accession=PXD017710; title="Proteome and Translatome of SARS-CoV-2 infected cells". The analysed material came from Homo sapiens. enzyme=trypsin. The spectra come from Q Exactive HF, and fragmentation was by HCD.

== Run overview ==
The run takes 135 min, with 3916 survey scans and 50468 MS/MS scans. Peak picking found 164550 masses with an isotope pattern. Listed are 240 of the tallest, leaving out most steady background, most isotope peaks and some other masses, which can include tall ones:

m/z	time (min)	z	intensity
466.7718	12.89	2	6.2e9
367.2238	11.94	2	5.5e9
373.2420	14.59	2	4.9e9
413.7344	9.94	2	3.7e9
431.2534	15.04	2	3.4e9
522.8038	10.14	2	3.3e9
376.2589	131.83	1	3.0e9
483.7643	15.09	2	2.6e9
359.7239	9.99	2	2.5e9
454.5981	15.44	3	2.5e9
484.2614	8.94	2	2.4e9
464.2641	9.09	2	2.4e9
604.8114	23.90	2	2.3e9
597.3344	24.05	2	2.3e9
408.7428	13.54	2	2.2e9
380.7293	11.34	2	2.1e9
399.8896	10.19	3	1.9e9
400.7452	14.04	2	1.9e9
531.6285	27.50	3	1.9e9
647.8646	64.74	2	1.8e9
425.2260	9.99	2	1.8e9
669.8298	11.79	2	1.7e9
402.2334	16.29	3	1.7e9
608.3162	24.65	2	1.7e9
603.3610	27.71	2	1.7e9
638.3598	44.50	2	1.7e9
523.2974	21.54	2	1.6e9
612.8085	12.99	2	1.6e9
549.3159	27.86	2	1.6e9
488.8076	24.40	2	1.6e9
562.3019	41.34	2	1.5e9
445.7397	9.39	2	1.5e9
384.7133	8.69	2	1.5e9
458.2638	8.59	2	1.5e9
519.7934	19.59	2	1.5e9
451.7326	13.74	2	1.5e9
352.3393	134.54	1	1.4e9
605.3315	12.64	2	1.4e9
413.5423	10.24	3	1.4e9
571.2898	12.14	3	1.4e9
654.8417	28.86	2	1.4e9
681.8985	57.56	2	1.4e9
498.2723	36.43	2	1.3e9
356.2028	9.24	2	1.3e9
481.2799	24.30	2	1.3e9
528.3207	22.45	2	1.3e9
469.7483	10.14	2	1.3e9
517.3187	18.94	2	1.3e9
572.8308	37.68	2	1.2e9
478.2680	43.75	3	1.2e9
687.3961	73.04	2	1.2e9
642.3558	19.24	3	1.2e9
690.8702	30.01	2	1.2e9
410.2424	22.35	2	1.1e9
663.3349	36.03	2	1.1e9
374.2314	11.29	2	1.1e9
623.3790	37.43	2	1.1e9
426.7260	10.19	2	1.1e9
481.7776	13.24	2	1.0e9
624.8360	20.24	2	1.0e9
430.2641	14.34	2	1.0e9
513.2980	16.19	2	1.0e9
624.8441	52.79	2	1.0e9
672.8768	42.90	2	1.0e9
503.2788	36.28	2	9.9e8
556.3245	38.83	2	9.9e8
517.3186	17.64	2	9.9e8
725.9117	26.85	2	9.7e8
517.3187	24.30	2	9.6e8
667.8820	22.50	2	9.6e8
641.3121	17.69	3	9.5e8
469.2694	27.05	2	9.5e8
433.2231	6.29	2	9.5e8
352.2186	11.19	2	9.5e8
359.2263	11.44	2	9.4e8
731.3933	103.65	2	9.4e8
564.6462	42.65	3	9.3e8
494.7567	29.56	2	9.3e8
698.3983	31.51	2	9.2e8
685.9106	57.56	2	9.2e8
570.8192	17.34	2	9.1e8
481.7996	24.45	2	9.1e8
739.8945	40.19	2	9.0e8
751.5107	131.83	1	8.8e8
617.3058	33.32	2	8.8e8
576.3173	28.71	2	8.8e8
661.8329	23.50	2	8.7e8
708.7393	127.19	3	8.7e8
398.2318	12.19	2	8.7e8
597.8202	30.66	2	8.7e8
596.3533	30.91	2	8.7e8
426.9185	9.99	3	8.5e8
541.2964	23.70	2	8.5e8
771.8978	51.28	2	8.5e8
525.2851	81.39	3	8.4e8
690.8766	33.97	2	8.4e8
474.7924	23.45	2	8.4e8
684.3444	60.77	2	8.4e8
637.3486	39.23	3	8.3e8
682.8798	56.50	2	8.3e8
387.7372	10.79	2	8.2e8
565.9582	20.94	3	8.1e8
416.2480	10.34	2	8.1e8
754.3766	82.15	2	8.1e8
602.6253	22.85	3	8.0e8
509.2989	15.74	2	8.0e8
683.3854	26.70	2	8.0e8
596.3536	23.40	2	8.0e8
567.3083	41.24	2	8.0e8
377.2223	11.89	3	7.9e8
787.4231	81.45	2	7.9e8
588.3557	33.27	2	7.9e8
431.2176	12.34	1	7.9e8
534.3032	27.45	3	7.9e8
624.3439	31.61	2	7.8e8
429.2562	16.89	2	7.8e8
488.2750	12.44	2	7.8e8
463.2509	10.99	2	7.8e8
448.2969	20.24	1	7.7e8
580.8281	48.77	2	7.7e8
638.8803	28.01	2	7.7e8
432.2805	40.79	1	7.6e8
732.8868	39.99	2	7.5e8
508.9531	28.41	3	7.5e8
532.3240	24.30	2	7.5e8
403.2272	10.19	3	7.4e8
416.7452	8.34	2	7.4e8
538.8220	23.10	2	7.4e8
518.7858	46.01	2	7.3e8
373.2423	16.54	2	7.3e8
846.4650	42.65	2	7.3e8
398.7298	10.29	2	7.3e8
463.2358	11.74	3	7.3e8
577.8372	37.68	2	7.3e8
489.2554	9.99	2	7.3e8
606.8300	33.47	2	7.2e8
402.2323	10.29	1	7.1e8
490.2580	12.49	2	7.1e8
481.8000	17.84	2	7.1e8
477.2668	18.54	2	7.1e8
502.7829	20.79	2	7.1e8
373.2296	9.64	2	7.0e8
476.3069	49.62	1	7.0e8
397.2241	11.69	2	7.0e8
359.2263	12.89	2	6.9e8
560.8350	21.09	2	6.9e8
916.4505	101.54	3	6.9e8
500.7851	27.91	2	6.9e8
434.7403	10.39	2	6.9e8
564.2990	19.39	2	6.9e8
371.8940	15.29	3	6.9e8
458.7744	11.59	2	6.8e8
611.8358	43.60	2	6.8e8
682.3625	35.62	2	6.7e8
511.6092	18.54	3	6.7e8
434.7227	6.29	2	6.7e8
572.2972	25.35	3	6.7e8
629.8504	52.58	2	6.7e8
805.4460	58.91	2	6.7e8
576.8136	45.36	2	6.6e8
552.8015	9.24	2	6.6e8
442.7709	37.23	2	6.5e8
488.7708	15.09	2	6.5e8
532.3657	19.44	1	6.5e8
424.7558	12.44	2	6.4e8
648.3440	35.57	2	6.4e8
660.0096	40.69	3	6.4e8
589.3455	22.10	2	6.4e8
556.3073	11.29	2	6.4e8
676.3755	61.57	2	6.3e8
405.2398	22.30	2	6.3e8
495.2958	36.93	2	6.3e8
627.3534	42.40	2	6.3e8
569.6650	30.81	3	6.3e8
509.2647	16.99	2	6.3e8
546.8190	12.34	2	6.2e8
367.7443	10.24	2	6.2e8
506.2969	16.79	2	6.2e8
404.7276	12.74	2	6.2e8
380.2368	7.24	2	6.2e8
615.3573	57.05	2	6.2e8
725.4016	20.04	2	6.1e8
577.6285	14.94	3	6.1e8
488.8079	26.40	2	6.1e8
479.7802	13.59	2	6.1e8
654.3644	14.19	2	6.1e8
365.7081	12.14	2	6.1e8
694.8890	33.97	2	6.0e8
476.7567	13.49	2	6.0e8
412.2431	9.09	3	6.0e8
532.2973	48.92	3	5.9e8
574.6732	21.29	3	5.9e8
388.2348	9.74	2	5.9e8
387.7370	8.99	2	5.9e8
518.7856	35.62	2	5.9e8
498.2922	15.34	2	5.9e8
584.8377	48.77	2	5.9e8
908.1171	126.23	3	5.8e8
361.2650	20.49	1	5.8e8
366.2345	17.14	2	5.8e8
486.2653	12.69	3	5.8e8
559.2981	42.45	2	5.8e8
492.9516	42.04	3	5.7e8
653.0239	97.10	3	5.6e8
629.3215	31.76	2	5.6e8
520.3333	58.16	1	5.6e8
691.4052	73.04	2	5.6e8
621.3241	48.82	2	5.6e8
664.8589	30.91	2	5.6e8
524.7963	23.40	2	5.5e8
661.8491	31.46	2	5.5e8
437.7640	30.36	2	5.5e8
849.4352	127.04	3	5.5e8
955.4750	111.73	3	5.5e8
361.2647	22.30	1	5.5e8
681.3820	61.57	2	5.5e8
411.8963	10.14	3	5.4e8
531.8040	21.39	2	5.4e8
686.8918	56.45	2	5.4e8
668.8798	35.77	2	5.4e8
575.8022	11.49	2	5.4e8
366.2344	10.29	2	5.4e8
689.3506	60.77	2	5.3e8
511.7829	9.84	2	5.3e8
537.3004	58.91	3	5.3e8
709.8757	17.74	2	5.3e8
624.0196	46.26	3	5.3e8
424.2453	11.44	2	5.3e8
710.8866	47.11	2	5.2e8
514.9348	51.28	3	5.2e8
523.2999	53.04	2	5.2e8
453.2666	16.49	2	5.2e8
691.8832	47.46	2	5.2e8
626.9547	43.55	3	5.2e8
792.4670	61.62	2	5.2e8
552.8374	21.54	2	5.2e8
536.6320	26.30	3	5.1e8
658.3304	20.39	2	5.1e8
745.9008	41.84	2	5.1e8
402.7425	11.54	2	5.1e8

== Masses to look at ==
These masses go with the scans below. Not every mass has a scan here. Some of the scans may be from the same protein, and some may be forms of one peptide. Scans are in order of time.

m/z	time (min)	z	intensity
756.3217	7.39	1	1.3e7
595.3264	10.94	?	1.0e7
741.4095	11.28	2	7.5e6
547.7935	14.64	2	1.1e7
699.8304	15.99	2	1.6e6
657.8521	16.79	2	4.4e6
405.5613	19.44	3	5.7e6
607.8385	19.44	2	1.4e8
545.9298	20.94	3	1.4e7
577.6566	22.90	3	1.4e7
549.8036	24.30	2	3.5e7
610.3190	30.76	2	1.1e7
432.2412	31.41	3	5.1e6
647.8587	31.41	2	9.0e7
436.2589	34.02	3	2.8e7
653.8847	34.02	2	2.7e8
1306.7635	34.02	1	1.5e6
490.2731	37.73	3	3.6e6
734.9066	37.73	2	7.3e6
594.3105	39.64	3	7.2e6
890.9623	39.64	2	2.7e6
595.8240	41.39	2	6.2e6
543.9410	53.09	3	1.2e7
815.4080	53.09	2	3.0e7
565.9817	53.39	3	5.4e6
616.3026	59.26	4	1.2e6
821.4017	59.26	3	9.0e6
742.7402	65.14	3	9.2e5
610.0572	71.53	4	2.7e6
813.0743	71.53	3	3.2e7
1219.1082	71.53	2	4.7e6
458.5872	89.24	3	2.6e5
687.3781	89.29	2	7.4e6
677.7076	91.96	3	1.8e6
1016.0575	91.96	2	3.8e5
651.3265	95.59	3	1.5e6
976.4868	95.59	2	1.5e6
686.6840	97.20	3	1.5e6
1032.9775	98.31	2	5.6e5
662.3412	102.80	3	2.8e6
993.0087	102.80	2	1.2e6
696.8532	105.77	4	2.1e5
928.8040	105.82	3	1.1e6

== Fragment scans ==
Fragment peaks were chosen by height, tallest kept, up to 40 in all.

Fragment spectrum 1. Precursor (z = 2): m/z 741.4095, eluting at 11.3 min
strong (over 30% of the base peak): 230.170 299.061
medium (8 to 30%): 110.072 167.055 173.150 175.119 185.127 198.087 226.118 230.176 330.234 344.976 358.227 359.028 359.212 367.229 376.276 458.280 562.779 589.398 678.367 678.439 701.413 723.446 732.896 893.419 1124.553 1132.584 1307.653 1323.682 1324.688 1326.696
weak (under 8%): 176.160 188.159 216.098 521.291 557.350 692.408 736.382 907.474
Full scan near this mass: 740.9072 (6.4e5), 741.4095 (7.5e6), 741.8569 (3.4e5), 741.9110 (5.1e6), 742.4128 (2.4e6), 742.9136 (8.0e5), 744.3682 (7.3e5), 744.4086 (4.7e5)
Putative peptide: [TMT6plex]-QYNEEGRK[TMT6plex] (strong, 95%)
Explained peaks: 230.170 intact tag | 330.234 a1 | 358.227 b1 | 376.276 y1 | 521.291 b2 | 589.398 y3 | 701.413 y4-NH3 | 732.896 precursor-NH3^2 | 893.419 b5

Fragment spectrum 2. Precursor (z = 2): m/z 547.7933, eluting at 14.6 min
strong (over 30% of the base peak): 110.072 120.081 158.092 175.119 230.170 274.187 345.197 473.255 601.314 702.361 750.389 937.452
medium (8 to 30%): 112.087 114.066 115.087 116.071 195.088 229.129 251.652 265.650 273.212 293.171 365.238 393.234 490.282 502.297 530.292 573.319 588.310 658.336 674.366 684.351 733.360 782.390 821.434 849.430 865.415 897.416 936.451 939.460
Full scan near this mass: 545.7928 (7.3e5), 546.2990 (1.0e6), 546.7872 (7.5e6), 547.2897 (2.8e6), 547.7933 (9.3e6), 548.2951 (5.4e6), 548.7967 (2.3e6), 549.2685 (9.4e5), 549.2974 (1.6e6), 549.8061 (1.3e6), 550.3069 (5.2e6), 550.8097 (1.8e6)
Putative peptide: [TMT6plex]-DQQTFAR (very strong, 99%)
Explained peaks: 112.087 R-NH3 immonium | 120.081 F immonium | 158.092 y1-NH3 | 175.119 y1 | 229.129 y2-NH3 | 230.170 intact tag | 345.197 b1 | 473.255 b2 | 573.319 a3 | 601.314 b3 | 674.366 a4 | 684.351 b4-H2O | 702.361 b4 | 733.360 y6-NH3 | 750.389 y6 | 821.434 a5 | 849.430 b5

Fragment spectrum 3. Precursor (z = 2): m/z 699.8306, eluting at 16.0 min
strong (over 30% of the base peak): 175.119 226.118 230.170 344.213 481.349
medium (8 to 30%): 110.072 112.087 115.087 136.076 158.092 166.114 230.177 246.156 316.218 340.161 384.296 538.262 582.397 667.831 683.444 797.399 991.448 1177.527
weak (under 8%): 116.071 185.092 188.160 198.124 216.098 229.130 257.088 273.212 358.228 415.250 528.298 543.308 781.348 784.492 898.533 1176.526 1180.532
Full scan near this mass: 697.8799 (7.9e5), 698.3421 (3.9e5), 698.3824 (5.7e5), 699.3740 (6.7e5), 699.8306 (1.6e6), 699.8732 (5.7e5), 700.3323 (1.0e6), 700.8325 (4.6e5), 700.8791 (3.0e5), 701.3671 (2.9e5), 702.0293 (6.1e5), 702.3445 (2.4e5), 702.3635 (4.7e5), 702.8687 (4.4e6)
Putative peptide: [TMT6plex]-NPSM[Oxidation]ADYEAR (very strong, 99%)
Explained peaks: 112.087 R-NH3 immonium | 136.076 Y immonium | 158.092 y1-NH3 | 175.119 y1 | 229.130 y2-NH3 | 230.170 intact tag | 246.156 y2 | 316.218 a1 | 344.213 b1 | 528.298 b3 | 538.262 y4 | 667.831 precursor-CH4SO^2 | 797.399 b6-CH4SO | 991.448 y9-CH4SO

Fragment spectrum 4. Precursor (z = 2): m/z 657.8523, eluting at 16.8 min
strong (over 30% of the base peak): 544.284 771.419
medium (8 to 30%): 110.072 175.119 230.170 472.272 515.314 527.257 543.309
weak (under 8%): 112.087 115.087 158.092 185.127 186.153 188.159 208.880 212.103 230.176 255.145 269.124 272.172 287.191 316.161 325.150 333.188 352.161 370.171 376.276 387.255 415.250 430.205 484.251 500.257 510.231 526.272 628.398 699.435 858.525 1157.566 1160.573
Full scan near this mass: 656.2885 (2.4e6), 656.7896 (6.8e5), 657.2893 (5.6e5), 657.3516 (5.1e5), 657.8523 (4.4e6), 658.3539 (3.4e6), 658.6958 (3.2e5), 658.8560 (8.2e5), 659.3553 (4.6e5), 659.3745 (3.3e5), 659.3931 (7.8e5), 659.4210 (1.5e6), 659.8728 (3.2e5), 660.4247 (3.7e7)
Putative peptide: [TMT6plex]-GQGALDPNGTR (very strong, 99%)
Explained peaks: 112.087 R-NH3 immonium | 158.092 y1-NH3 | 175.119 y1 | 185.127 int AL | 212.103 int PN | 230.170 intact tag | 269.124 int PNG | 287.191 b1 | 316.161 y3-NH3 | 333.188 y3 | 370.171 int PNGT | 387.255 a2 | 415.250 b2 | 430.205 y4-NH3 | 472.272 b3 | 515.314 a4 | 527.257 y5-NH3 | 543.309 b4 | 544.284 y5 | 771.419 b6

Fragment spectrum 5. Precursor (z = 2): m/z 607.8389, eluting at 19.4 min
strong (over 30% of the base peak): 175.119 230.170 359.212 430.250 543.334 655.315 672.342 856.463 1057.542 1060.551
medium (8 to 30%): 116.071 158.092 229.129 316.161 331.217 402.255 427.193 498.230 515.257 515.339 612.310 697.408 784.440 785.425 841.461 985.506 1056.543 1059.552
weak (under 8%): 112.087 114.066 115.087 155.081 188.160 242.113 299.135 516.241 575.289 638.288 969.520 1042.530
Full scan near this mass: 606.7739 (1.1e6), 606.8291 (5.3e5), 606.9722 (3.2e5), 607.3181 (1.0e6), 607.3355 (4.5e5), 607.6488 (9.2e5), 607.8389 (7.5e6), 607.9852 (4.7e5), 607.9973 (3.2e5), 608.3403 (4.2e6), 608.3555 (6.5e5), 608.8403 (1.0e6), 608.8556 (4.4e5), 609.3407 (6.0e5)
Putative peptide: [TMT6plex]-EALPGSGQAR (very strong, 99%)
Explained peaks: 112.087 R-NH3 immonium | 155.081 int PG | 158.092 y1-NH3 | 175.119 y1 | 229.129 y2-NH3 | 230.170 intact tag | 242.113 int PGS | 299.135 int PGSG | 331.217 a1 | 359.212 b1 | 402.255 a2 | 427.193 int PGSGQ | 430.250 b2 | 498.230 int PGSGQA | 515.339 a3 | 543.334 b3 | 575.289 y6 | 655.315 y7-NH3 | 672.342 y7 | 697.408 b5 | 784.440 b6 | 785.425 y8 | 841.461 b7 | 856.463 y9 | 969.520 b8

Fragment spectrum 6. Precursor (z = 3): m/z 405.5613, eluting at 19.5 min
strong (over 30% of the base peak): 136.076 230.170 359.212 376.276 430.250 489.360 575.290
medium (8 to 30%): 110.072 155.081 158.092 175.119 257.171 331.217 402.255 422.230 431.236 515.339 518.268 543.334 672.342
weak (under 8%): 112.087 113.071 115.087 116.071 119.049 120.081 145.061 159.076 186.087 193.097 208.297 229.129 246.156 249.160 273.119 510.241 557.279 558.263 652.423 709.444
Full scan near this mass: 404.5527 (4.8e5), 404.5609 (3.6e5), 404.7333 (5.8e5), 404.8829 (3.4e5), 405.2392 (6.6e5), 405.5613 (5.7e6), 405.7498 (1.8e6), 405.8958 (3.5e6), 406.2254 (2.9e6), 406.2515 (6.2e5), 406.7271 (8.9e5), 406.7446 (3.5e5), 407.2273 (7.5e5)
The same neutral mass as scan 5, in a different charge state and at about the same time. The peaks in common include scan 5's b1, b2, b3, y1, y6 and y7.
Putative peptide: [TMT6plex]-EALPGSGQAR (very strong, 99%)
Explained peaks: 112.087 R-NH3 immonium | 145.061 int GS | 155.081 int PG | 158.092 y1-NH3 | 175.119 y1 | 186.087 int GQ | 229.129 y2-NH3 | 230.170 intact tag | 246.156 y2 | 273.119 int SGQ | 331.217 a1 | 359.212 b1 | 402.255 a2 | 430.250 b2 | 431.236 y4 | 515.339 a3 | 518.268 y5 | 543.334 b3 | 557.279 y6-H2O | 558.263 y6-NH3 | 575.290 y6 | 672.342 y7

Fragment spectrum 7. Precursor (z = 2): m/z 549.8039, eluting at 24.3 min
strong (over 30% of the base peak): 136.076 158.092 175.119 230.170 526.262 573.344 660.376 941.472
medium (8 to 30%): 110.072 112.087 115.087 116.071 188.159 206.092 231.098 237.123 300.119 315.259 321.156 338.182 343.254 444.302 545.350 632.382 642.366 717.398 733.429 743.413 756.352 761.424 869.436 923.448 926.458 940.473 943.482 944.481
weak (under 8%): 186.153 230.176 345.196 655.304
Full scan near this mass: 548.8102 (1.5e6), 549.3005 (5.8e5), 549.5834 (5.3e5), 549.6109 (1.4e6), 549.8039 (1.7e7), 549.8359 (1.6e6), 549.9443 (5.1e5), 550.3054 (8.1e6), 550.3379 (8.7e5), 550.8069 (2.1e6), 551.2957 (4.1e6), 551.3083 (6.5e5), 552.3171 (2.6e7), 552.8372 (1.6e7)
Putative peptide: [TMT6plex]-LTESTYR (very strong, 99%)
Explained peaks: 112.087 R-NH3 immonium | 136.076 Y immonium | 158.092 y1-NH3 | 175.119 y1 | 230.170 intact tag | 231.098 int TE | 315.259 a1 | 321.156 y2-NH3 | 338.182 y2 | 343.254 b1 | 444.302 b2 | 526.262 y4 | 545.350 a3 | 573.344 b3 | 632.382 a4 | 642.366 b4-H2O | 655.304 y5 | 660.376 b4 | 733.429 a5 | 743.413 b5-H2O | 756.352 y6 | 761.424 b5

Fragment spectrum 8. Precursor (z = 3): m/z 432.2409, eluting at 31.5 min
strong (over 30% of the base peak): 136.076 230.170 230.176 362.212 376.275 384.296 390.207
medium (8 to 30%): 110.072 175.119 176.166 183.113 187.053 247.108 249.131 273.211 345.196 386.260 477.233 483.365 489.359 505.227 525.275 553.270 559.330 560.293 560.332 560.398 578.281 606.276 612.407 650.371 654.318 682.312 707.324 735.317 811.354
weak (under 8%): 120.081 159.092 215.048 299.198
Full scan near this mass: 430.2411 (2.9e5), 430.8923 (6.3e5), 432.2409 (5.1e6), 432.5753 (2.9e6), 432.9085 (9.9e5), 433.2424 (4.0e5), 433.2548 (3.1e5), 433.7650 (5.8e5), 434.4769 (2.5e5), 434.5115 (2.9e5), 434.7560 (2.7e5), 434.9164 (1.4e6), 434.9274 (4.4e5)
Putative peptide: [TMT6plex]-DC[Carbamidomethyl]TEALK[TMT6plex] (very strong, 99%)
Explained peaks: 230.170 intact tag | 345.196 b1 | 376.275 y1 | 477.233 a2 | 489.359 y2 | 505.227 b2 | 560.398 y3 | 578.281 a3 | 606.276 b3 | 707.324 a4 | 735.317 b4

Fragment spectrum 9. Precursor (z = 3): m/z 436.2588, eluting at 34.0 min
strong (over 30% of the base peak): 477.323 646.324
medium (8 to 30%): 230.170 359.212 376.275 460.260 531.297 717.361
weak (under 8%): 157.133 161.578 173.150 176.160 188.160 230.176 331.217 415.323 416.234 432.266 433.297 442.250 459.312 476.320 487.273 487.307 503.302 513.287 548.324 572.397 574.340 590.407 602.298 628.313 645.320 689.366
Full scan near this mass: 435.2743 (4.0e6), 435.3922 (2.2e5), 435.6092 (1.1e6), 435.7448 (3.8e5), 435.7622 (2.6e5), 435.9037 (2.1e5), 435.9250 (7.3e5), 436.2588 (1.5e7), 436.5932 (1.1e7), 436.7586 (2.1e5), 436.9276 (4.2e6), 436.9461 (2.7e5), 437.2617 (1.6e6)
Putative peptide: [TMT6plex]-ETADAITK[TMT6plex] (very strong, 99%)
Explained peaks: 230.170 intact tag | 331.217 a1 | 359.212 b1 | 376.275 y1 | 432.266 a2 | 442.250 b2-H2O | 459.312 y2-H2O | 460.260 b2 | 477.323 y2 | 503.302 a3 | 513.287 b3-H2O | 531.297 b3 | 572.397 y3-H2O | 590.407 y3 | 628.313 b4-H2O | 646.324 b4 | 689.366 a5 | 717.361 b5

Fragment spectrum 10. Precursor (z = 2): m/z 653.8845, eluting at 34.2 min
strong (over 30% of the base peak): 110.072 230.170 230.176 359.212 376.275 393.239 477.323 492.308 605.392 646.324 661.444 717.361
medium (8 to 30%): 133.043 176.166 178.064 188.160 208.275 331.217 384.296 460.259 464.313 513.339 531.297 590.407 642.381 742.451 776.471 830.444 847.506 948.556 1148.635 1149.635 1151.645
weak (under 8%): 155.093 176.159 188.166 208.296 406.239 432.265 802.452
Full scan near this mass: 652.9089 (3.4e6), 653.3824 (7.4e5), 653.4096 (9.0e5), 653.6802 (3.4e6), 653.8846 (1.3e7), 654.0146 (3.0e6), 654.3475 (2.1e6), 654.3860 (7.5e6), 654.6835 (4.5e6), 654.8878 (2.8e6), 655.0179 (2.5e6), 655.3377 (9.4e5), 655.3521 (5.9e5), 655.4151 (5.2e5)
The same neutral mass as scan 9, at another charge and at about the same time. Recurring here: scan 9's b1, b2, b3, b4, b5, y1, y2 and y3.
Putative peptide: [TMT6plex]-ETADAITK[TMT6plex] (very strong, 99%)
Explained peaks: 230.170 intact tag | 331.217 a1 | 359.212 b1 | 376.275 y1 | 432.265 a2 | 460.259 b2 | 477.323 y2 | 531.297 b3 | 590.407 y3 | 646.324 b4 | 661.444 y4 | 717.361 b5 | 776.471 y5 | 802.452 a6 | 830.444 b6 | 847.506 y6 | 948.556 y7

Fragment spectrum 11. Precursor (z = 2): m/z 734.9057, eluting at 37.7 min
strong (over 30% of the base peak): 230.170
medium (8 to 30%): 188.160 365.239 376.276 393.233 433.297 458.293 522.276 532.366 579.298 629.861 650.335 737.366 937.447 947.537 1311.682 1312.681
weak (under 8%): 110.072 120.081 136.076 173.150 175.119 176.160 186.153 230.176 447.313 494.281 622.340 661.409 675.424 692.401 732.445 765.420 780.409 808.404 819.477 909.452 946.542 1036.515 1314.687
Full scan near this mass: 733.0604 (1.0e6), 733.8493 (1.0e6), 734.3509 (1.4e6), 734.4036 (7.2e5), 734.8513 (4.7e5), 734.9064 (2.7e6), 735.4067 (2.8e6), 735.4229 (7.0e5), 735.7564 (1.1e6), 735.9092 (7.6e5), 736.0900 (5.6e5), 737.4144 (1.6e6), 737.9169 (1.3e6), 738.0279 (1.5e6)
Putative peptide: [TMT6plex]-YEGASAEVGK[TMT6plex] (very strong, 99%)
Explained peaks: 136.076 Y immonium | 230.170 intact tag | 365.239 a1 | 376.276 y1 | 393.233 b1 | 433.297 y2 | 494.281 a2 | 522.276 b2 | 532.366 y3 | 579.298 b3 | 622.340 a4 | 650.335 b4 | 661.409 y4 | 732.445 y5 | 737.366 b5 | 780.409 a6 | 808.404 b6 | 819.477 y6 | 909.452 a7 | 937.447 b7 | 947.537 y8 | 1036.515 b8

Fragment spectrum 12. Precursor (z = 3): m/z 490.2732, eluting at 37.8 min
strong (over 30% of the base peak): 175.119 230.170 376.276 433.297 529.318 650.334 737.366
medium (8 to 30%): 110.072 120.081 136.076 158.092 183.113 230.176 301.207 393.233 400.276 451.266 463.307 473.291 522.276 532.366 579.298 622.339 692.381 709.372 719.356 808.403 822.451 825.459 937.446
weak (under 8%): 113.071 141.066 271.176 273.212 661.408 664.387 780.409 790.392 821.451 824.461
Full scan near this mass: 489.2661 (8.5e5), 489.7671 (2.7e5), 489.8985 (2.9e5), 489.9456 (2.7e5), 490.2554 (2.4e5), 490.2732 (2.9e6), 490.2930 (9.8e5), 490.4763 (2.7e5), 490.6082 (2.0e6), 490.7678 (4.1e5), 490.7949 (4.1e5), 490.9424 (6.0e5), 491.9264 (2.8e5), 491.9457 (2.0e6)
The same neutral mass as scan 11, in a different charge state and at about the same time. Shared peaks include that scan's b4, b5, b6, b7, y1, y2, y3 and y4.
Putative peptide: [TMT6plex]-YEGASAEVGK[TMT6plex] (very strong, 99%)
Explained peaks: 136.076 Y immonium | 230.170 intact tag | 376.276 y1 | 393.233 b1 | 433.297 y2 | 522.276 b2 | 532.366 y3 | 579.298 b3 | 622.339 a4 | 650.334 b4 | 661.408 y4 | 709.372 a5 | 719.356 b5-H2O | 737.366 b5 | 780.409 a6 | 790.392 b6-H2O | 808.403 b6 | 937.446 b7

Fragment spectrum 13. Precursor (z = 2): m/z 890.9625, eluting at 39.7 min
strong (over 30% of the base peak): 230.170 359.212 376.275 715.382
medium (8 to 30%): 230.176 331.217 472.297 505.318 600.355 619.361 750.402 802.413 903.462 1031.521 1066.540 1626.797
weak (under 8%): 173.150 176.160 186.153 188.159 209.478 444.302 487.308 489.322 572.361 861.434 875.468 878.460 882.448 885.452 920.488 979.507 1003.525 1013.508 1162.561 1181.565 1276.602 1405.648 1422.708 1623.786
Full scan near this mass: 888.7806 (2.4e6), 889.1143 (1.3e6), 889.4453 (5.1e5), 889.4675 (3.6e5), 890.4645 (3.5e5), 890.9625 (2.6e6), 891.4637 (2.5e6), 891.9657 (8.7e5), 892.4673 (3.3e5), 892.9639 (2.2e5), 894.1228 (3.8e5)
Putative peptide: [TMT6plex]-ELQDSTQMNEK[TMT6plex] (very strong, 99%)
Explained peaks: 230.170 intact tag | 331.217 a1 | 359.212 b1 | 376.275 y1 | 444.302 a2 | 472.297 b2 | 487.308 y2-H2O | 505.318 y2 | 572.361 a3 | 600.355 b3 | 619.361 y3 | 715.382 b4 | 750.402 y4 | 802.413 b5 | 861.434 y5-NH3 | 875.468 a6 | 878.460 y5 | 882.448 precursor-NH3^2 | 885.452 b6-H2O | 903.462 b6 | 979.507 y6 | 1003.525 a7 | 1013.508 b7-H2O | 1031.521 b7 | 1066.540 y7 | 1162.561 b8 | 1181.565 y8 | 1276.602 b9 | 1405.648 b10 | 1422.708 y10

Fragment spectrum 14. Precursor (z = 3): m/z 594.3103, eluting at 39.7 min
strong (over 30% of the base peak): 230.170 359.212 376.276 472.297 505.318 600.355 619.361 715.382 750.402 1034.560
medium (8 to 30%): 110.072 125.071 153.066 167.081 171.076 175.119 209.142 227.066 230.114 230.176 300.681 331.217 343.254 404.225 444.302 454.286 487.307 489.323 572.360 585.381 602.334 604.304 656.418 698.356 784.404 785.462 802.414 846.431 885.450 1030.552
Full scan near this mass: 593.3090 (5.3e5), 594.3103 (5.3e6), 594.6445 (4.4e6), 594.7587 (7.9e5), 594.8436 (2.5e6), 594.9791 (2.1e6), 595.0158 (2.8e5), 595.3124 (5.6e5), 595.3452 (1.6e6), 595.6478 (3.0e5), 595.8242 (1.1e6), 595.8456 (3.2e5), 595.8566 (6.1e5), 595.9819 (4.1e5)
Same neutral mass as scan 13, at another charge and at about the same time. The peaks in common include that scan's b2, b3, b4, b5, y1, y2, y3 and y4.
Putative peptide: [TMT6plex]-ELQDSTQMNEK[TMT6plex] (very strong, 99%)
Explained peaks: 230.114 int TQ | 230.170 intact tag | 331.217 a1 | 359.212 b1 | 376.276 y1 | 444.302 a2 | 454.286 b2-H2O | 472.297 b2 | 487.307 y2-H2O | 505.318 y2 | 572.360 a3 | 600.355 b3 | 602.334 y3-NH3 | 619.361 y3 | 698.356 b4-NH3 | 715.382 b4 | 750.402 y4 | 784.404 b5-H2O | 802.414 b5 | 885.450 b6-H2O
Further peaks fit a co-eluting peptide: [TMT6plex]-LLEAETQR, 2+, precursor 594.84. Ions: 175.119 y1 | 404.225 y3 | 585.381 b3 | 604.304 y5 | 656.418 b4 | 785.462 b5 | 846.431 y7

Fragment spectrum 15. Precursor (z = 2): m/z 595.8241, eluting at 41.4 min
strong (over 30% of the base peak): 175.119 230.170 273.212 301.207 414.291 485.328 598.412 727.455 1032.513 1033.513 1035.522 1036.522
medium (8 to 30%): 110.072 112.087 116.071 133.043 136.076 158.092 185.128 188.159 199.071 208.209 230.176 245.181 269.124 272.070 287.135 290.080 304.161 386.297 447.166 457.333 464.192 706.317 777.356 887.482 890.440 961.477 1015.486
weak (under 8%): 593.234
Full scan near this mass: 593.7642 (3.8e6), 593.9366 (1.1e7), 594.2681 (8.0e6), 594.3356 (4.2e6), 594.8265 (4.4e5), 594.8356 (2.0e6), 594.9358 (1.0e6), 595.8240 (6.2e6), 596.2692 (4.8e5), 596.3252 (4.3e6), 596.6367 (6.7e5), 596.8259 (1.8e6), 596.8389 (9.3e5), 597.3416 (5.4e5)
Putative peptide: [TMT6plex]-ALALEC[Carbamidomethyl]ER (very strong, 99%)
Explained peaks: 112.087 R-NH3 immonium | 133.043 C(cam) immonium | 158.092 y1-NH3 | 175.119 y1 | 185.128 int LA | 230.170 intact tag | 272.070 int EC[Carbamidomethyl]-H2O | 273.212 a1 | 287.135 y2-NH3 | 290.080 int EC[Carbamidomethyl] | 301.207 b1 | 304.161 y2 | 386.297 a2 | 414.291 b2 | 447.166 y3-NH3 | 457.333 a3 | 464.192 y3 | 485.328 b3 | 593.234 y4 | 598.412 b4 | 706.317 y5 | 727.455 b5 | 777.356 y6 | 887.482 b6 | 890.440 y7

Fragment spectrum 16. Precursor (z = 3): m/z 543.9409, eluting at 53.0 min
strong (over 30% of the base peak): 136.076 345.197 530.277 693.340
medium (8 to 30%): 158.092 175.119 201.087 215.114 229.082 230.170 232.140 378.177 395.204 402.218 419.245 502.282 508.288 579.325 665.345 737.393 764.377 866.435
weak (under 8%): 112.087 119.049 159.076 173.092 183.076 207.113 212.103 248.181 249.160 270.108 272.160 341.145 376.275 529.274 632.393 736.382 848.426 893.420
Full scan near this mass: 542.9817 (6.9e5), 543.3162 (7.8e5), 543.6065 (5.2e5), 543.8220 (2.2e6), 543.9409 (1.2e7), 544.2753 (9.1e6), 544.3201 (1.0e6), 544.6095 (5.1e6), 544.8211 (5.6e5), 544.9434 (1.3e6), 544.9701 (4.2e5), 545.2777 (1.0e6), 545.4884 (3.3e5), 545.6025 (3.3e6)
Putative peptide: [TMT6plex]-N[Deamidated]GQYAEASALYGR (very strong, 99%)
Explained peaks: 112.087 R-NH3 immonium | 136.076 Y immonium | 158.092 y1-NH3 | 159.076 int AS | 173.092 int AE-CO | 175.119 y1 | 183.076 int AE-H2O | 201.087 int AE | 215.114 y2-NH3 | 230.170 intact tag | 232.140 y2 | 272.160 int SAL | 345.197 b1 | 378.177 y3-NH3 | 395.204 y3 | 402.218 b2 | 502.282 a3 | 508.288 y4 | 530.277 b3 | 579.325 y5 | 665.345 a4 | 693.340 b4 | 736.382 a5 | 737.393 y7 | 764.377 b5 | 848.426 y8-H2O | 866.435 y8 | 893.420 b6

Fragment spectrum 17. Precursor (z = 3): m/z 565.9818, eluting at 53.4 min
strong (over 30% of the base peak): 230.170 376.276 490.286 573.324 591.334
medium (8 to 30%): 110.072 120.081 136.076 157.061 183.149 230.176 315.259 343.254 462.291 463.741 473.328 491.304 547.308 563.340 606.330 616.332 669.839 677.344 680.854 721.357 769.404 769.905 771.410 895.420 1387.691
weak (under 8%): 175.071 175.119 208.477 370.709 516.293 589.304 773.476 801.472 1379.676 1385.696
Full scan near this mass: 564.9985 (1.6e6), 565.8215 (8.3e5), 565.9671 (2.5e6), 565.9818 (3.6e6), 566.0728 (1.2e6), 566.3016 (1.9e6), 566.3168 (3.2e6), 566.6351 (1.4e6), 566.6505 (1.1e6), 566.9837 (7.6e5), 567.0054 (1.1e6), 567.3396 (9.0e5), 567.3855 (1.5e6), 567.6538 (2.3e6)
Putative peptide: none found

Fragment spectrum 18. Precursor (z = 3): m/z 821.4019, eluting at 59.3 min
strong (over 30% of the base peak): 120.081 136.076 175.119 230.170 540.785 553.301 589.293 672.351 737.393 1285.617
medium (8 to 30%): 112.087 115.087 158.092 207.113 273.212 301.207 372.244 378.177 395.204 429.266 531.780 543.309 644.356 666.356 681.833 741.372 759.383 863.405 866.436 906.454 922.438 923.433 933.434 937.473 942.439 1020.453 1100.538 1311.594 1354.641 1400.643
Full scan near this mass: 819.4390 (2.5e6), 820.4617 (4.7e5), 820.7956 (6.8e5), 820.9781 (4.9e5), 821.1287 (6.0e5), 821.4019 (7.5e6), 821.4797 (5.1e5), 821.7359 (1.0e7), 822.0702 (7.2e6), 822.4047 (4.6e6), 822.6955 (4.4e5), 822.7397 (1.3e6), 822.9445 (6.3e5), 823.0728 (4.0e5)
Against scan 16, the neutral mass is about 832.38 Da heavier. Shared peaks include that scan's y1, y3, y7 and y8.
Putative peptide: [TMT6plex]-AAGNESFRN[Deamidated]GQYAEASALYGR (very strong, 99%)
Explained peaks: 112.087 R-NH3 immonium | 120.081 F immonium | 136.076 Y immonium | 158.092 y1-NH3 | 175.119 y1 | 230.170 intact tag | 273.212 a1 | 301.207 b1 | 372.244 b2 | 378.177 y3-NH3 | 395.204 y3 | 429.266 b3 | 531.780 b8^2 | 543.309 b4 | 589.293 b9^2 | 644.356 a5 | 666.356 y6 | 672.351 b5 | 681.833 b11^2 | 737.393 y7 | 741.372 b6-H2O | 759.383 b6 | 863.405 b14^2 | 866.436 y8 | 906.454 b7 | 933.434 b16-H2O^2 | 937.473 y9 | 942.439 b16^2 | 1100.538 y10 | 1285.617 y12 | 1400.643 y13

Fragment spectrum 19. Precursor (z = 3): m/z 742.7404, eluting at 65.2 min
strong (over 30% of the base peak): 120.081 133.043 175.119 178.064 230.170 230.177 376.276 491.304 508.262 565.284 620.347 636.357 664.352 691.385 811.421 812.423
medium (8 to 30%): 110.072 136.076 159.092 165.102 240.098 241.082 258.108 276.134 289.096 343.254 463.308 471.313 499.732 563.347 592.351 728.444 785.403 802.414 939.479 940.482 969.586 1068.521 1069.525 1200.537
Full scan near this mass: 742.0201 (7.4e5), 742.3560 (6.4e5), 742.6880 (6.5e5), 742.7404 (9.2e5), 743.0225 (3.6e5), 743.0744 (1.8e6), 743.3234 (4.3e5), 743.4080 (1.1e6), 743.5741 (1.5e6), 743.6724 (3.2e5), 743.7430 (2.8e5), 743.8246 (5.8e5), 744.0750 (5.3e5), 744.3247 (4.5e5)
Putative peptide: [TMT6plex]-LQQEEEDRQLALQLQR (strong, 90%)
Explained peaks: 175.119 y1 | 230.170 intact tag | 343.254 b1 | 471.313 b2 | 563.347 y9^2 | 728.444 y6 | 785.403 b11^2 | 969.586 y8

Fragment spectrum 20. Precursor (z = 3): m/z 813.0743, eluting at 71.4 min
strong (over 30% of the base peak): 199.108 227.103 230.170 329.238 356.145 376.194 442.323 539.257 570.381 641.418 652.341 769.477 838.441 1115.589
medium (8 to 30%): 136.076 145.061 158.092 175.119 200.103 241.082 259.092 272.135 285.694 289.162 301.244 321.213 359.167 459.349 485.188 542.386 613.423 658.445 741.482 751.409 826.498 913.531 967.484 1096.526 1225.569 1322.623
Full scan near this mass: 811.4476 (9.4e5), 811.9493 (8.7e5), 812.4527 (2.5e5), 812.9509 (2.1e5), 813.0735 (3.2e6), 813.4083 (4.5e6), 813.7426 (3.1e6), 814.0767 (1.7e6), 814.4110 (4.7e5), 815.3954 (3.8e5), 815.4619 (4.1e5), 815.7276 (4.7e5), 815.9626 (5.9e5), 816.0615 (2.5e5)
Putative peptide: [TMT6plex]-VLQAQGSSDPEEESVLYSNR (very strong, 99%)
Explained peaks: 136.076 Y immonium | 145.061 int GS | 158.092 y1-NH3 | 175.119 y1 | 199.108 int PE-CO | 200.103 int QA | 227.103 int PE | 230.170 intact tag | 241.082 int EE-H2O | 259.092 int EE | 272.135 y2-NH3 | 289.162 y2 | 301.244 a1 | 329.238 b1 | 356.145 int PEE | 359.167 y3-NH3 | 376.194 y3 | 442.323 b2 | 485.188 int PEEE | 539.257 y4 | 542.386 a3 | 570.381 b3 | 613.423 a4 | 641.418 b4 | 652.341 y5 | 741.482 a5 | 751.409 y6 | 769.477 b5 | 826.498 b6 | 838.441 y7 | 913.531 b7 | 967.484 y8 | 1096.526 y9 | 1115.589 b9 | 1225.569 y10 | 1322.623 y11

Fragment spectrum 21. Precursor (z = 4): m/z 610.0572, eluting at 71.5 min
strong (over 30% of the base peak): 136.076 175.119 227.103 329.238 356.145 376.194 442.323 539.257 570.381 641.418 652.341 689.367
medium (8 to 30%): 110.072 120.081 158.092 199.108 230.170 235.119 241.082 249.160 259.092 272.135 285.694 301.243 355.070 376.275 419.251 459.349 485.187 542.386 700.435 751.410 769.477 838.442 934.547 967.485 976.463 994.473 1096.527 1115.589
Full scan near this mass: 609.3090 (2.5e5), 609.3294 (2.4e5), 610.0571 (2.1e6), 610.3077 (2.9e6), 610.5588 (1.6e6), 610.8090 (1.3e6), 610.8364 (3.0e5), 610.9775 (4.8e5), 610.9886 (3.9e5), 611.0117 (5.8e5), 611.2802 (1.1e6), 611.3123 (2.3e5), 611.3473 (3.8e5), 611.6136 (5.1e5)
The same neutral mass as scan 20, at another charge and at about the same time. Shared peaks include scan 20's y1, y3, y4, y5, y6, y7, y8 and y9.
Putative peptide: [TMT6plex]-VLQAQGSSDPEEESVLYSNR (very strong, 99%)
Explained peaks: 136.076 Y immonium | 158.092 y1-NH3 | 175.119 y1 | 199.108 int PE-CO | 227.103 int PE | 230.170 intact tag | 241.082 int EE-H2O | 259.092 int EE | 272.135 y2-NH3 | 301.243 a1 | 329.238 b1 | 356.145 int PEE | 376.194 y3 | 442.323 b2 | 485.187 int PEEE | 539.257 y4 | 542.386 a3 | 570.381 b3 | 641.418 b4 | 652.341 y5 | 751.410 y6 | 769.477 b5 | 838.442 y7 | 967.485 y8 | 1096.527 y9 | 1115.589 b9

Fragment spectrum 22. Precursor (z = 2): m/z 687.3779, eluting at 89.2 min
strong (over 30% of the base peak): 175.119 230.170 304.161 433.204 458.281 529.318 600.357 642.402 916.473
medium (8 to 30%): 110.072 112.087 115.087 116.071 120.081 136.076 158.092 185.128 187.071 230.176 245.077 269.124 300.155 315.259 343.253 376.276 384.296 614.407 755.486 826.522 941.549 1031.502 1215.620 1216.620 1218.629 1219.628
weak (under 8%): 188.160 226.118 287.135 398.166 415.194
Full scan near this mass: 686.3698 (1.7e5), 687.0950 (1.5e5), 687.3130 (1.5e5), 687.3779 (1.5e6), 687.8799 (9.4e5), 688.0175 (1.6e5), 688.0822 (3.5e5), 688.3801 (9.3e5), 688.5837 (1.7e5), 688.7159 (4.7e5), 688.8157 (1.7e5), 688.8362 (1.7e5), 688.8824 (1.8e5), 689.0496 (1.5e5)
Putative peptide: [TMT6plex]-LDALLADEER (very strong, 99%)
Explained peaks: 112.087 R-NH3 immonium | 158.092 y1-NH3 | 175.119 y1 | 185.128 int AL | 187.071 int DA | 230.170 intact tag | 245.077 int DE | 287.135 y2-NH3 | 300.155 int DAL | 304.161 y2 | 315.259 a1 | 343.253 b1 | 415.194 y3-H2O | 433.204 y3 | 458.281 b2 | 529.318 b3 | 614.407 a4 | 642.402 b4 | 755.486 b5 | 826.522 b6 | 916.473 y8 | 941.549 b7 | 1031.502 y9

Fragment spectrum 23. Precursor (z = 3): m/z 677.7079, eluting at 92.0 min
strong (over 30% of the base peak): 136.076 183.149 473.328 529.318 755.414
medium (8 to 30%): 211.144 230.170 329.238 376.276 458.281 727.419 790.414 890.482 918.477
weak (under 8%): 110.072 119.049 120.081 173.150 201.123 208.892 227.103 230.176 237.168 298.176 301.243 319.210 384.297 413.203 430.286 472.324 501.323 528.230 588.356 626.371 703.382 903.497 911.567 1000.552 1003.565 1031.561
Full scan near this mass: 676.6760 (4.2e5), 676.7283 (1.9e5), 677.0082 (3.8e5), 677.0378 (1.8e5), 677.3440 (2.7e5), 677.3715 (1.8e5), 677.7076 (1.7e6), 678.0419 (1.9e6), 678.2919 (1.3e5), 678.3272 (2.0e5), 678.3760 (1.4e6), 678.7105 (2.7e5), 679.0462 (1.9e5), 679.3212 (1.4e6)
Putative peptide: [TMT6plex]-VEAPEYIPISDDPK[TMT6plex] (very strong, 99%)
Explained peaks: 136.076 Y immonium | 183.149 int IP-CO | 201.123 int IS | 211.144 int IP | 227.103 int PE | 230.170 intact tag | 237.168 y2^2 | 298.176 int PIS | 301.243 a1 | 329.238 b1 | 376.276 y1 | 413.203 int PISD | 430.286 a2 | 458.281 b2 | 473.328 y2 | 501.323 a3 | 528.230 int PISDD | 529.318 b3 | 588.356 y3 | 626.371 b4 | 703.382 y4 | 727.419 a5 | 755.414 b5 | 790.414 y5 | 890.482 a6 | 903.497 y6 | 918.477 b6 | 1000.552 y7 | 1003.565 a7 | 1031.561 b7

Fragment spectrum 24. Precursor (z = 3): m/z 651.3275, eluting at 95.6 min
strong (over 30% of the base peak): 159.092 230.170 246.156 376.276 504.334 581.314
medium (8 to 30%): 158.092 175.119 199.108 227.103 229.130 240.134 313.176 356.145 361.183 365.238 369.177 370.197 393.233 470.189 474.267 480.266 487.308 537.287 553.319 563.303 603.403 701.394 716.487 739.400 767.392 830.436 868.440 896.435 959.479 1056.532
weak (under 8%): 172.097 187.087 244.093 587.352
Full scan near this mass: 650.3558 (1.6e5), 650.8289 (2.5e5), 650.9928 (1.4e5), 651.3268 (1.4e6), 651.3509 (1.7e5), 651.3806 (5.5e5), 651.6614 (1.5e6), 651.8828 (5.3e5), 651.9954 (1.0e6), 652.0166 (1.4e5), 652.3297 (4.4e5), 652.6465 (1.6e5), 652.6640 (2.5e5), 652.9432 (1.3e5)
Putative peptide: [TMT6plex]-YSTWEPEENILDAR (very strong, 99%)
Explained peaks: 158.092 y1-NH3 | 159.092 W immonium | 175.119 y1 | 199.108 int EP-CO | 227.103 int EP | 229.130 y2-NH3 | 230.170 intact tag | 244.093 int EN | 246.156 y2 | 356.145 int EPE | 361.183 y3 | 365.238 a1 | 393.233 b1 | 470.189 int PEEN | 474.267 y4 | 480.266 b2 | 553.319 a3 | 563.303 b3-H2O | 581.314 b3 | 587.352 y5 | 701.394 y6 | 739.400 a4 | 767.392 b4 | 830.436 y7 | 868.440 a5 | 896.435 b5 | 959.479 y8 | 1056.532 y9

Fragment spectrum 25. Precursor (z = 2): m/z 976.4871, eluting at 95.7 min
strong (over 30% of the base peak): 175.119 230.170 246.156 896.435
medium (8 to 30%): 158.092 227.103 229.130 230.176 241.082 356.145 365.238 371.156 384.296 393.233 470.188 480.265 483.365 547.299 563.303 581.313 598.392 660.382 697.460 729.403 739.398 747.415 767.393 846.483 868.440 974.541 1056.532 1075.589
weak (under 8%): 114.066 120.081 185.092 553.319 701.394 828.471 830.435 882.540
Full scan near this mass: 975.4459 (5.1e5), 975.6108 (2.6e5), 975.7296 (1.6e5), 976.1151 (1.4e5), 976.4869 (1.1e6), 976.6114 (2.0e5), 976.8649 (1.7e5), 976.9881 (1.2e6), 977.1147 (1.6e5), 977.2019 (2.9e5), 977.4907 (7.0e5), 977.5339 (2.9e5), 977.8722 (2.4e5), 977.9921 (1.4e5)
Same neutral mass as scan 24, at another charge and at about the same time. Recurring here: scan 24's b3, b4, b5, y1, y2, y6, y7 and y9.
Putative peptide: [TMT6plex]-YSTWEPEENILDAR (very strong, 99%)
Explained peaks: 158.092 y1-NH3 | 175.119 y1 | 227.103 int EP | 229.130 y2-NH3 | 230.170 intact tag | 246.156 y2 | 356.145 int EPE | 365.238 a1 | 393.233 b1 | 470.188 int PEEN | 480.265 b2 | 553.319 a3 | 563.303 b3-H2O | 581.313 b3 | 701.394 y6 | 739.398 a4 | 767.393 b4 | 830.435 y7 | 868.440 a5 | 896.435 b5 | 1056.532 y9

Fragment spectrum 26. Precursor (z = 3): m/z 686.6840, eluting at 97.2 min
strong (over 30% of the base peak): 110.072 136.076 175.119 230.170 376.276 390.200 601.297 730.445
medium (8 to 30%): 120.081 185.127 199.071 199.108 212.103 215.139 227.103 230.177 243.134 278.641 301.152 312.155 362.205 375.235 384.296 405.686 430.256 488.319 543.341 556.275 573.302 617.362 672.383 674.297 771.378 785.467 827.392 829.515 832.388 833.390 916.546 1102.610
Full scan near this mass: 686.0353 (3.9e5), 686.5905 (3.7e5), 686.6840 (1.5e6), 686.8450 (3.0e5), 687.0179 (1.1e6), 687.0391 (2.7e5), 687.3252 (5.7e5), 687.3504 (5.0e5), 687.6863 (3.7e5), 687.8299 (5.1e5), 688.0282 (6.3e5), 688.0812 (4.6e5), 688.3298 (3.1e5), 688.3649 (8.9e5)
Putative peptide: [TMT6plex]-C[Carbamidomethyl]PNPEEGESVLELSLR (very strong, 99%)
Explained peaks: 175.119 y1 | 230.170 intact tag | 362.205 a1 | 375.235 y3 | 390.200 b1 | 488.319 y4 | 573.302 a3 | 601.297 b3 | 617.362 y5 | 730.445 y6 | 827.392 b5 | 829.515 y7 | 916.546 y8 | 1102.610 y10

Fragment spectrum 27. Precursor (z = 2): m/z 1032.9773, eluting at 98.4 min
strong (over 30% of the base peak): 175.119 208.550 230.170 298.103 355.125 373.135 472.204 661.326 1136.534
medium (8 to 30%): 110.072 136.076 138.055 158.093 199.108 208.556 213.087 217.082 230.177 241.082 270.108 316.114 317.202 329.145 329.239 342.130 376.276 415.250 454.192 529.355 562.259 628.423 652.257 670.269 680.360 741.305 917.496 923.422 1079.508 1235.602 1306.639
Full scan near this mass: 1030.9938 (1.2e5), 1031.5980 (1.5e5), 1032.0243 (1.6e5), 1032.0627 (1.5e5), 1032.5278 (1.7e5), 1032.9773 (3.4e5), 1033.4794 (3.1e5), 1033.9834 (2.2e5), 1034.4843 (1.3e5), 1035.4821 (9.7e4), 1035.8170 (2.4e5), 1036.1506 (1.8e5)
Putative peptide: unidentified

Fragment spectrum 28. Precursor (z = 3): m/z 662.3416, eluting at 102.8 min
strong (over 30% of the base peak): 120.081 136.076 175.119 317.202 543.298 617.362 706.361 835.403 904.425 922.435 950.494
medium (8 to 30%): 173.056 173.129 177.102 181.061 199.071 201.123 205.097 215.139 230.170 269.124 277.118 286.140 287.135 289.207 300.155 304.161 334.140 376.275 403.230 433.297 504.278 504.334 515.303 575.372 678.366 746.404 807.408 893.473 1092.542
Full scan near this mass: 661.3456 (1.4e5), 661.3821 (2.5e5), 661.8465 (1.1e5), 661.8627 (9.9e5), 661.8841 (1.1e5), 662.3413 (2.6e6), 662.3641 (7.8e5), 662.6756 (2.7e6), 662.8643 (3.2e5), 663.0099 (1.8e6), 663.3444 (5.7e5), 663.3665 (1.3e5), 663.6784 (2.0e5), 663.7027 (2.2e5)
Putative peptide: [TMT6plex]-SPEYESLGFELTVER (very strong, 99%)
Explained peaks: 120.081 F immonium | 136.076 Y immonium | 173.129 int SL-CO | 175.119 y1 | 177.102 int GF-CO | 201.123 int SL | 205.097 int GF | 215.139 int LT | 230.170 intact tag | 277.118 int FE | 287.135 y2-NH3 | 289.207 a1 | 304.161 y2 | 317.202 b1 | 334.140 int GFE | 403.230 y3 | 504.278 y4 | 515.303 a3 | 543.298 b3 | 617.362 y5 | 678.366 a4 | 706.361 b4 | 746.404 y6 | 807.408 a5 | 835.403 b5 | 893.473 y7 | 904.425 b6-H2O | 922.435 b6 | 950.494 y8 | 1092.542 b8

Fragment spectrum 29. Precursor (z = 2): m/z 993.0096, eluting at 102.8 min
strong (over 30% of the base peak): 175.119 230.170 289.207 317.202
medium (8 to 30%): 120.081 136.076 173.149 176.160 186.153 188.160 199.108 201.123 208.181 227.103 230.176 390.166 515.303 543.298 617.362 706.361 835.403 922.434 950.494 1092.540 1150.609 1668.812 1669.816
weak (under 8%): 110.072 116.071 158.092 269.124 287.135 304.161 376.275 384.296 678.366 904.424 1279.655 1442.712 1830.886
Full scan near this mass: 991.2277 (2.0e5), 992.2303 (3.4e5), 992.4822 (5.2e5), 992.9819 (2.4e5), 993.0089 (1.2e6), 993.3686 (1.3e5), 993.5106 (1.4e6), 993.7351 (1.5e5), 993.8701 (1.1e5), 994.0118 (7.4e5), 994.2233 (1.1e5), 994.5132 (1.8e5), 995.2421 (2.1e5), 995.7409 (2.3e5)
The same neutral mass as scan 28, at another charge and at about the same time. The peaks in common include that scan's b4, b5, b6, b8, y1, y2, y5 and y8.
Putative peptide: [TMT6plex]-SPEYESLGFELTVER (very strong, 99%)
Explained peaks: 120.081 F immonium | 136.076 Y immonium | 158.092 y1-NH3 | 175.119 y1 | 199.108 int PE-CO | 201.123 int SL | 227.103 int PE | 230.170 intact tag | 287.135 y2-NH3 | 289.207 a1 | 304.161 y2 | 317.202 b1 | 390.166 int PEY | 515.303 a3 | 543.298 b3 | 617.362 y5 | 678.366 a4 | 706.361 b4 | 835.403 b5 | 904.424 b6-H2O | 922.434 b6 | 950.494 y8 | 1092.540 b8 | 1150.609 y10 | 1279.655 y11 | 1442.712 y12 | 1668.812 y14 | 1669.816 y14+i

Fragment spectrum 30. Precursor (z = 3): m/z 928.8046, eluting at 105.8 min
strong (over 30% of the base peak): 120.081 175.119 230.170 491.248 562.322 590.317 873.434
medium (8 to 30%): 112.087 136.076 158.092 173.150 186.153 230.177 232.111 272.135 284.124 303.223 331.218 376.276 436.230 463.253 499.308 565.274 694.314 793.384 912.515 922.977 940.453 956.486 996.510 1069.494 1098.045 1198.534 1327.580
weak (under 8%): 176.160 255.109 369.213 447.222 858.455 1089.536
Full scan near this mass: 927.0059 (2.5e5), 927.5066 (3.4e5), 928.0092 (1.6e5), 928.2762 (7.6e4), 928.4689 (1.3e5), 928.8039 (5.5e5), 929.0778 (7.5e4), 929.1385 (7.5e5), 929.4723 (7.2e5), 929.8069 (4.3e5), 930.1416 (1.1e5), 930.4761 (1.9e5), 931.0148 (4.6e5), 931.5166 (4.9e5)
Putative peptide: [TMT6plex]-TC[Carbamidomethyl]VPADINK[TMT6plex]EEEFVEEFNR (very strong, 99%)
Explained peaks: 112.087 R-NH3 immonium | 120.081 F immonium | 158.092 y1-NH3 | 175.119 y1 | 230.170 intact tag | 272.135 y2-NH3 | 284.124 int PAD | 303.223 a1 | 331.218 b1 | 436.230 y3 | 463.253 a2 | 491.248 b2 | 562.322 a3 | 565.274 y4 | 590.317 b3 | 694.314 y5 | 793.384 y6 | 858.455 b11^2 | 873.434 b6 | 922.977 b12^2 | 940.453 y7 | 956.486 y13^2 | 996.510 b13^2 | 1069.494 y8 | 1089.536 y16-NH3^2 | 1098.045 y16^2 | 1198.534 y9 | 1327.580 y10

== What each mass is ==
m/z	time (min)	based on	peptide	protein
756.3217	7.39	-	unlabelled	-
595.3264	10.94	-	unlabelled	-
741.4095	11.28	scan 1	[TMT6plex]-QYNEEGRK[TMT6plex]	HNRNPUL1
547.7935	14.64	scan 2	[TMT6plex]-DQQTFAR	TRADD
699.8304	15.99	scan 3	[TMT6plex]-NPSM[Oxidation]ADYEAR	XIAP
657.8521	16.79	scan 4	[TMT6plex]-GQGALDPNGTR	CBX8
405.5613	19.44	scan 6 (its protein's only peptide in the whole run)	[TMT6plex]-EALPGSGQAR	ABHD14B (rests on one peptide)
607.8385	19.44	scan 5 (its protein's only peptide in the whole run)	[TMT6plex]-EALPGSGQAR	ABHD14B (rests on one peptide)
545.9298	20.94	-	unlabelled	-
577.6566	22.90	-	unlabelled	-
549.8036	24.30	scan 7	[TMT6plex]-LTESTYR	BAIAP2L1
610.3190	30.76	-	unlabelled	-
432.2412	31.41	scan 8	[TMT6plex]-DC[Carbamidomethyl]TEALK[TMT6plex]	TOMM34
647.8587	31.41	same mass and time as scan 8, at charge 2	[TMT6plex]-DC[Carbamidomethyl]TEALK[TMT6plex]	TOMM34
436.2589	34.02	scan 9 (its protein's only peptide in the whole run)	[TMT6plex]-ETADAITK[TMT6plex]	REEP5 (rests on one peptide)
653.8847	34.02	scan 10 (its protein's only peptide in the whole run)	[TMT6plex]-ETADAITK[TMT6plex]	REEP5 (rests on one peptide)
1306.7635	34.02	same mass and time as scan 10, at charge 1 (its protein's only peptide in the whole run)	[TMT6plex]-ETADAITK[TMT6plex]	REEP5 (rests on one peptide)
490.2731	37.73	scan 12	[TMT6plex]-YEGASAEVGK[TMT6plex]	UACA
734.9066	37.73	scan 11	[TMT6plex]-YEGASAEVGK[TMT6plex]	UACA
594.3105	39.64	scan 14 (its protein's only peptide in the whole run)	[TMT6plex]-ELQDSTQMNEK[TMT6plex]	CUL2 (rests on one peptide)
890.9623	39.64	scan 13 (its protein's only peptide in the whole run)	[TMT6plex]-ELQDSTQMNEK[TMT6plex]	CUL2 (rests on one peptide)
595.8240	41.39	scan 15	[TMT6plex]-ALALEC[Carbamidomethyl]ER	UACA
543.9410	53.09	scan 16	[TMT6plex]-N[Deamidated]GQYAEASALYGR	TOMM34
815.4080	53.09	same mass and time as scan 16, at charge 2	[TMT6plex]-N[Deamidated]GQYAEASALYGR	TOMM34
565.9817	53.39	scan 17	unlabelled	-
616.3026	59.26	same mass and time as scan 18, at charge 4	[TMT6plex]-AAGNESFRN[Deamidated]GQYAEASALYGR	TOMM34
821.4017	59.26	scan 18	[TMT6plex]-AAGNESFRN[Deamidated]GQYAEASALYGR	TOMM34
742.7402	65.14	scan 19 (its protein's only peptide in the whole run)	[TMT6plex]-LQQEEEDRQLALQLQR	RNF169 (rests on one peptide)
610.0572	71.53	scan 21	[TMT6plex]-VLQAQGSSDPEEESVLYSNR	TOMM34
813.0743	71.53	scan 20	[TMT6plex]-VLQAQGSSDPEEESVLYSNR	TOMM34
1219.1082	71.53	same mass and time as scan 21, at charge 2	[TMT6plex]-VLQAQGSSDPEEESVLYSNR	TOMM34
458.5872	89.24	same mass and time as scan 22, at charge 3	[TMT6plex]-LDALLADEER	TRADD
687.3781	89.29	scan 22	[TMT6plex]-LDALLADEER	TRADD
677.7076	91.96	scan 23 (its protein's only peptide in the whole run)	[TMT6plex]-VEAPEYIPISDDPK[TMT6plex]	KNOP1 (rests on one peptide)
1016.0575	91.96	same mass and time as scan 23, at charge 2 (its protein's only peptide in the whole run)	[TMT6plex]-VEAPEYIPISDDPK[TMT6plex]	KNOP1 (rests on one peptide)
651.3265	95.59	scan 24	[TMT6plex]-YSTWEPEENILDAR	CBX8
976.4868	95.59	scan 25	[TMT6plex]-YSTWEPEENILDAR	CBX8
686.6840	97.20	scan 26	[TMT6plex]-C[Carbamidomethyl]PNPEEGESVLELSLR	PGM2L1
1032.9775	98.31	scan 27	unlabelled	-
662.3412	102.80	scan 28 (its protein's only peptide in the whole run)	[TMT6plex]-SPEYESLGFELTVER	NT5C2 (rests on one peptide)
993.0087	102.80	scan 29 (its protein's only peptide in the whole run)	[TMT6plex]-SPEYESLGFELTVER	NT5C2 (rests on one peptide)
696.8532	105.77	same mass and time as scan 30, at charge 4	[TMT6plex]-TC[Carbamidomethyl]VPADINK[TMT6plex]EEEFVEEFNR	XIAP
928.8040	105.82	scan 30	[TMT6plex]-TC[Carbamidomethyl]VPADINK[TMT6plex]EEEFVEEFNR	XIAP

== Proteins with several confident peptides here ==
- Scans 2 and 22: 2 peptides of Tumor necrosis factor receptor type 1-associated DEATH domain protein (TRADD, Q15628). These scans cover residues 125-134 and 218-224 of its 312 residues.
- Scans 3 and 30: 2 peptides of E3 ubiquitin-protein ligase XIAP (XIAP, P98170). These scans cover residues 11-29 and 259-268 of its 497 residues.
- Scans 4, 24 and 25: 2 peptides of Chromobox protein homolog 8 (CBX8, Q9HC52). These scans cover residues 39-52 and 296-306 of its 389 residues.
- Scans 8, 16, 18, 20 and 21: 4 peptides of Mitochondrial import receptor subunit TOM34 (TOMM34, Q15785). These scans cover residues 14-34, 38-57 and 249-255 of its 309 residues.
- Scans 11, 12 and 15: 2 peptides of Uveal autoantigen with coiled-coil domains and ankyrin repeats (UACA, Q9BZF9). These scans cover residues 476-483 and 553-562 of its 1416 residues.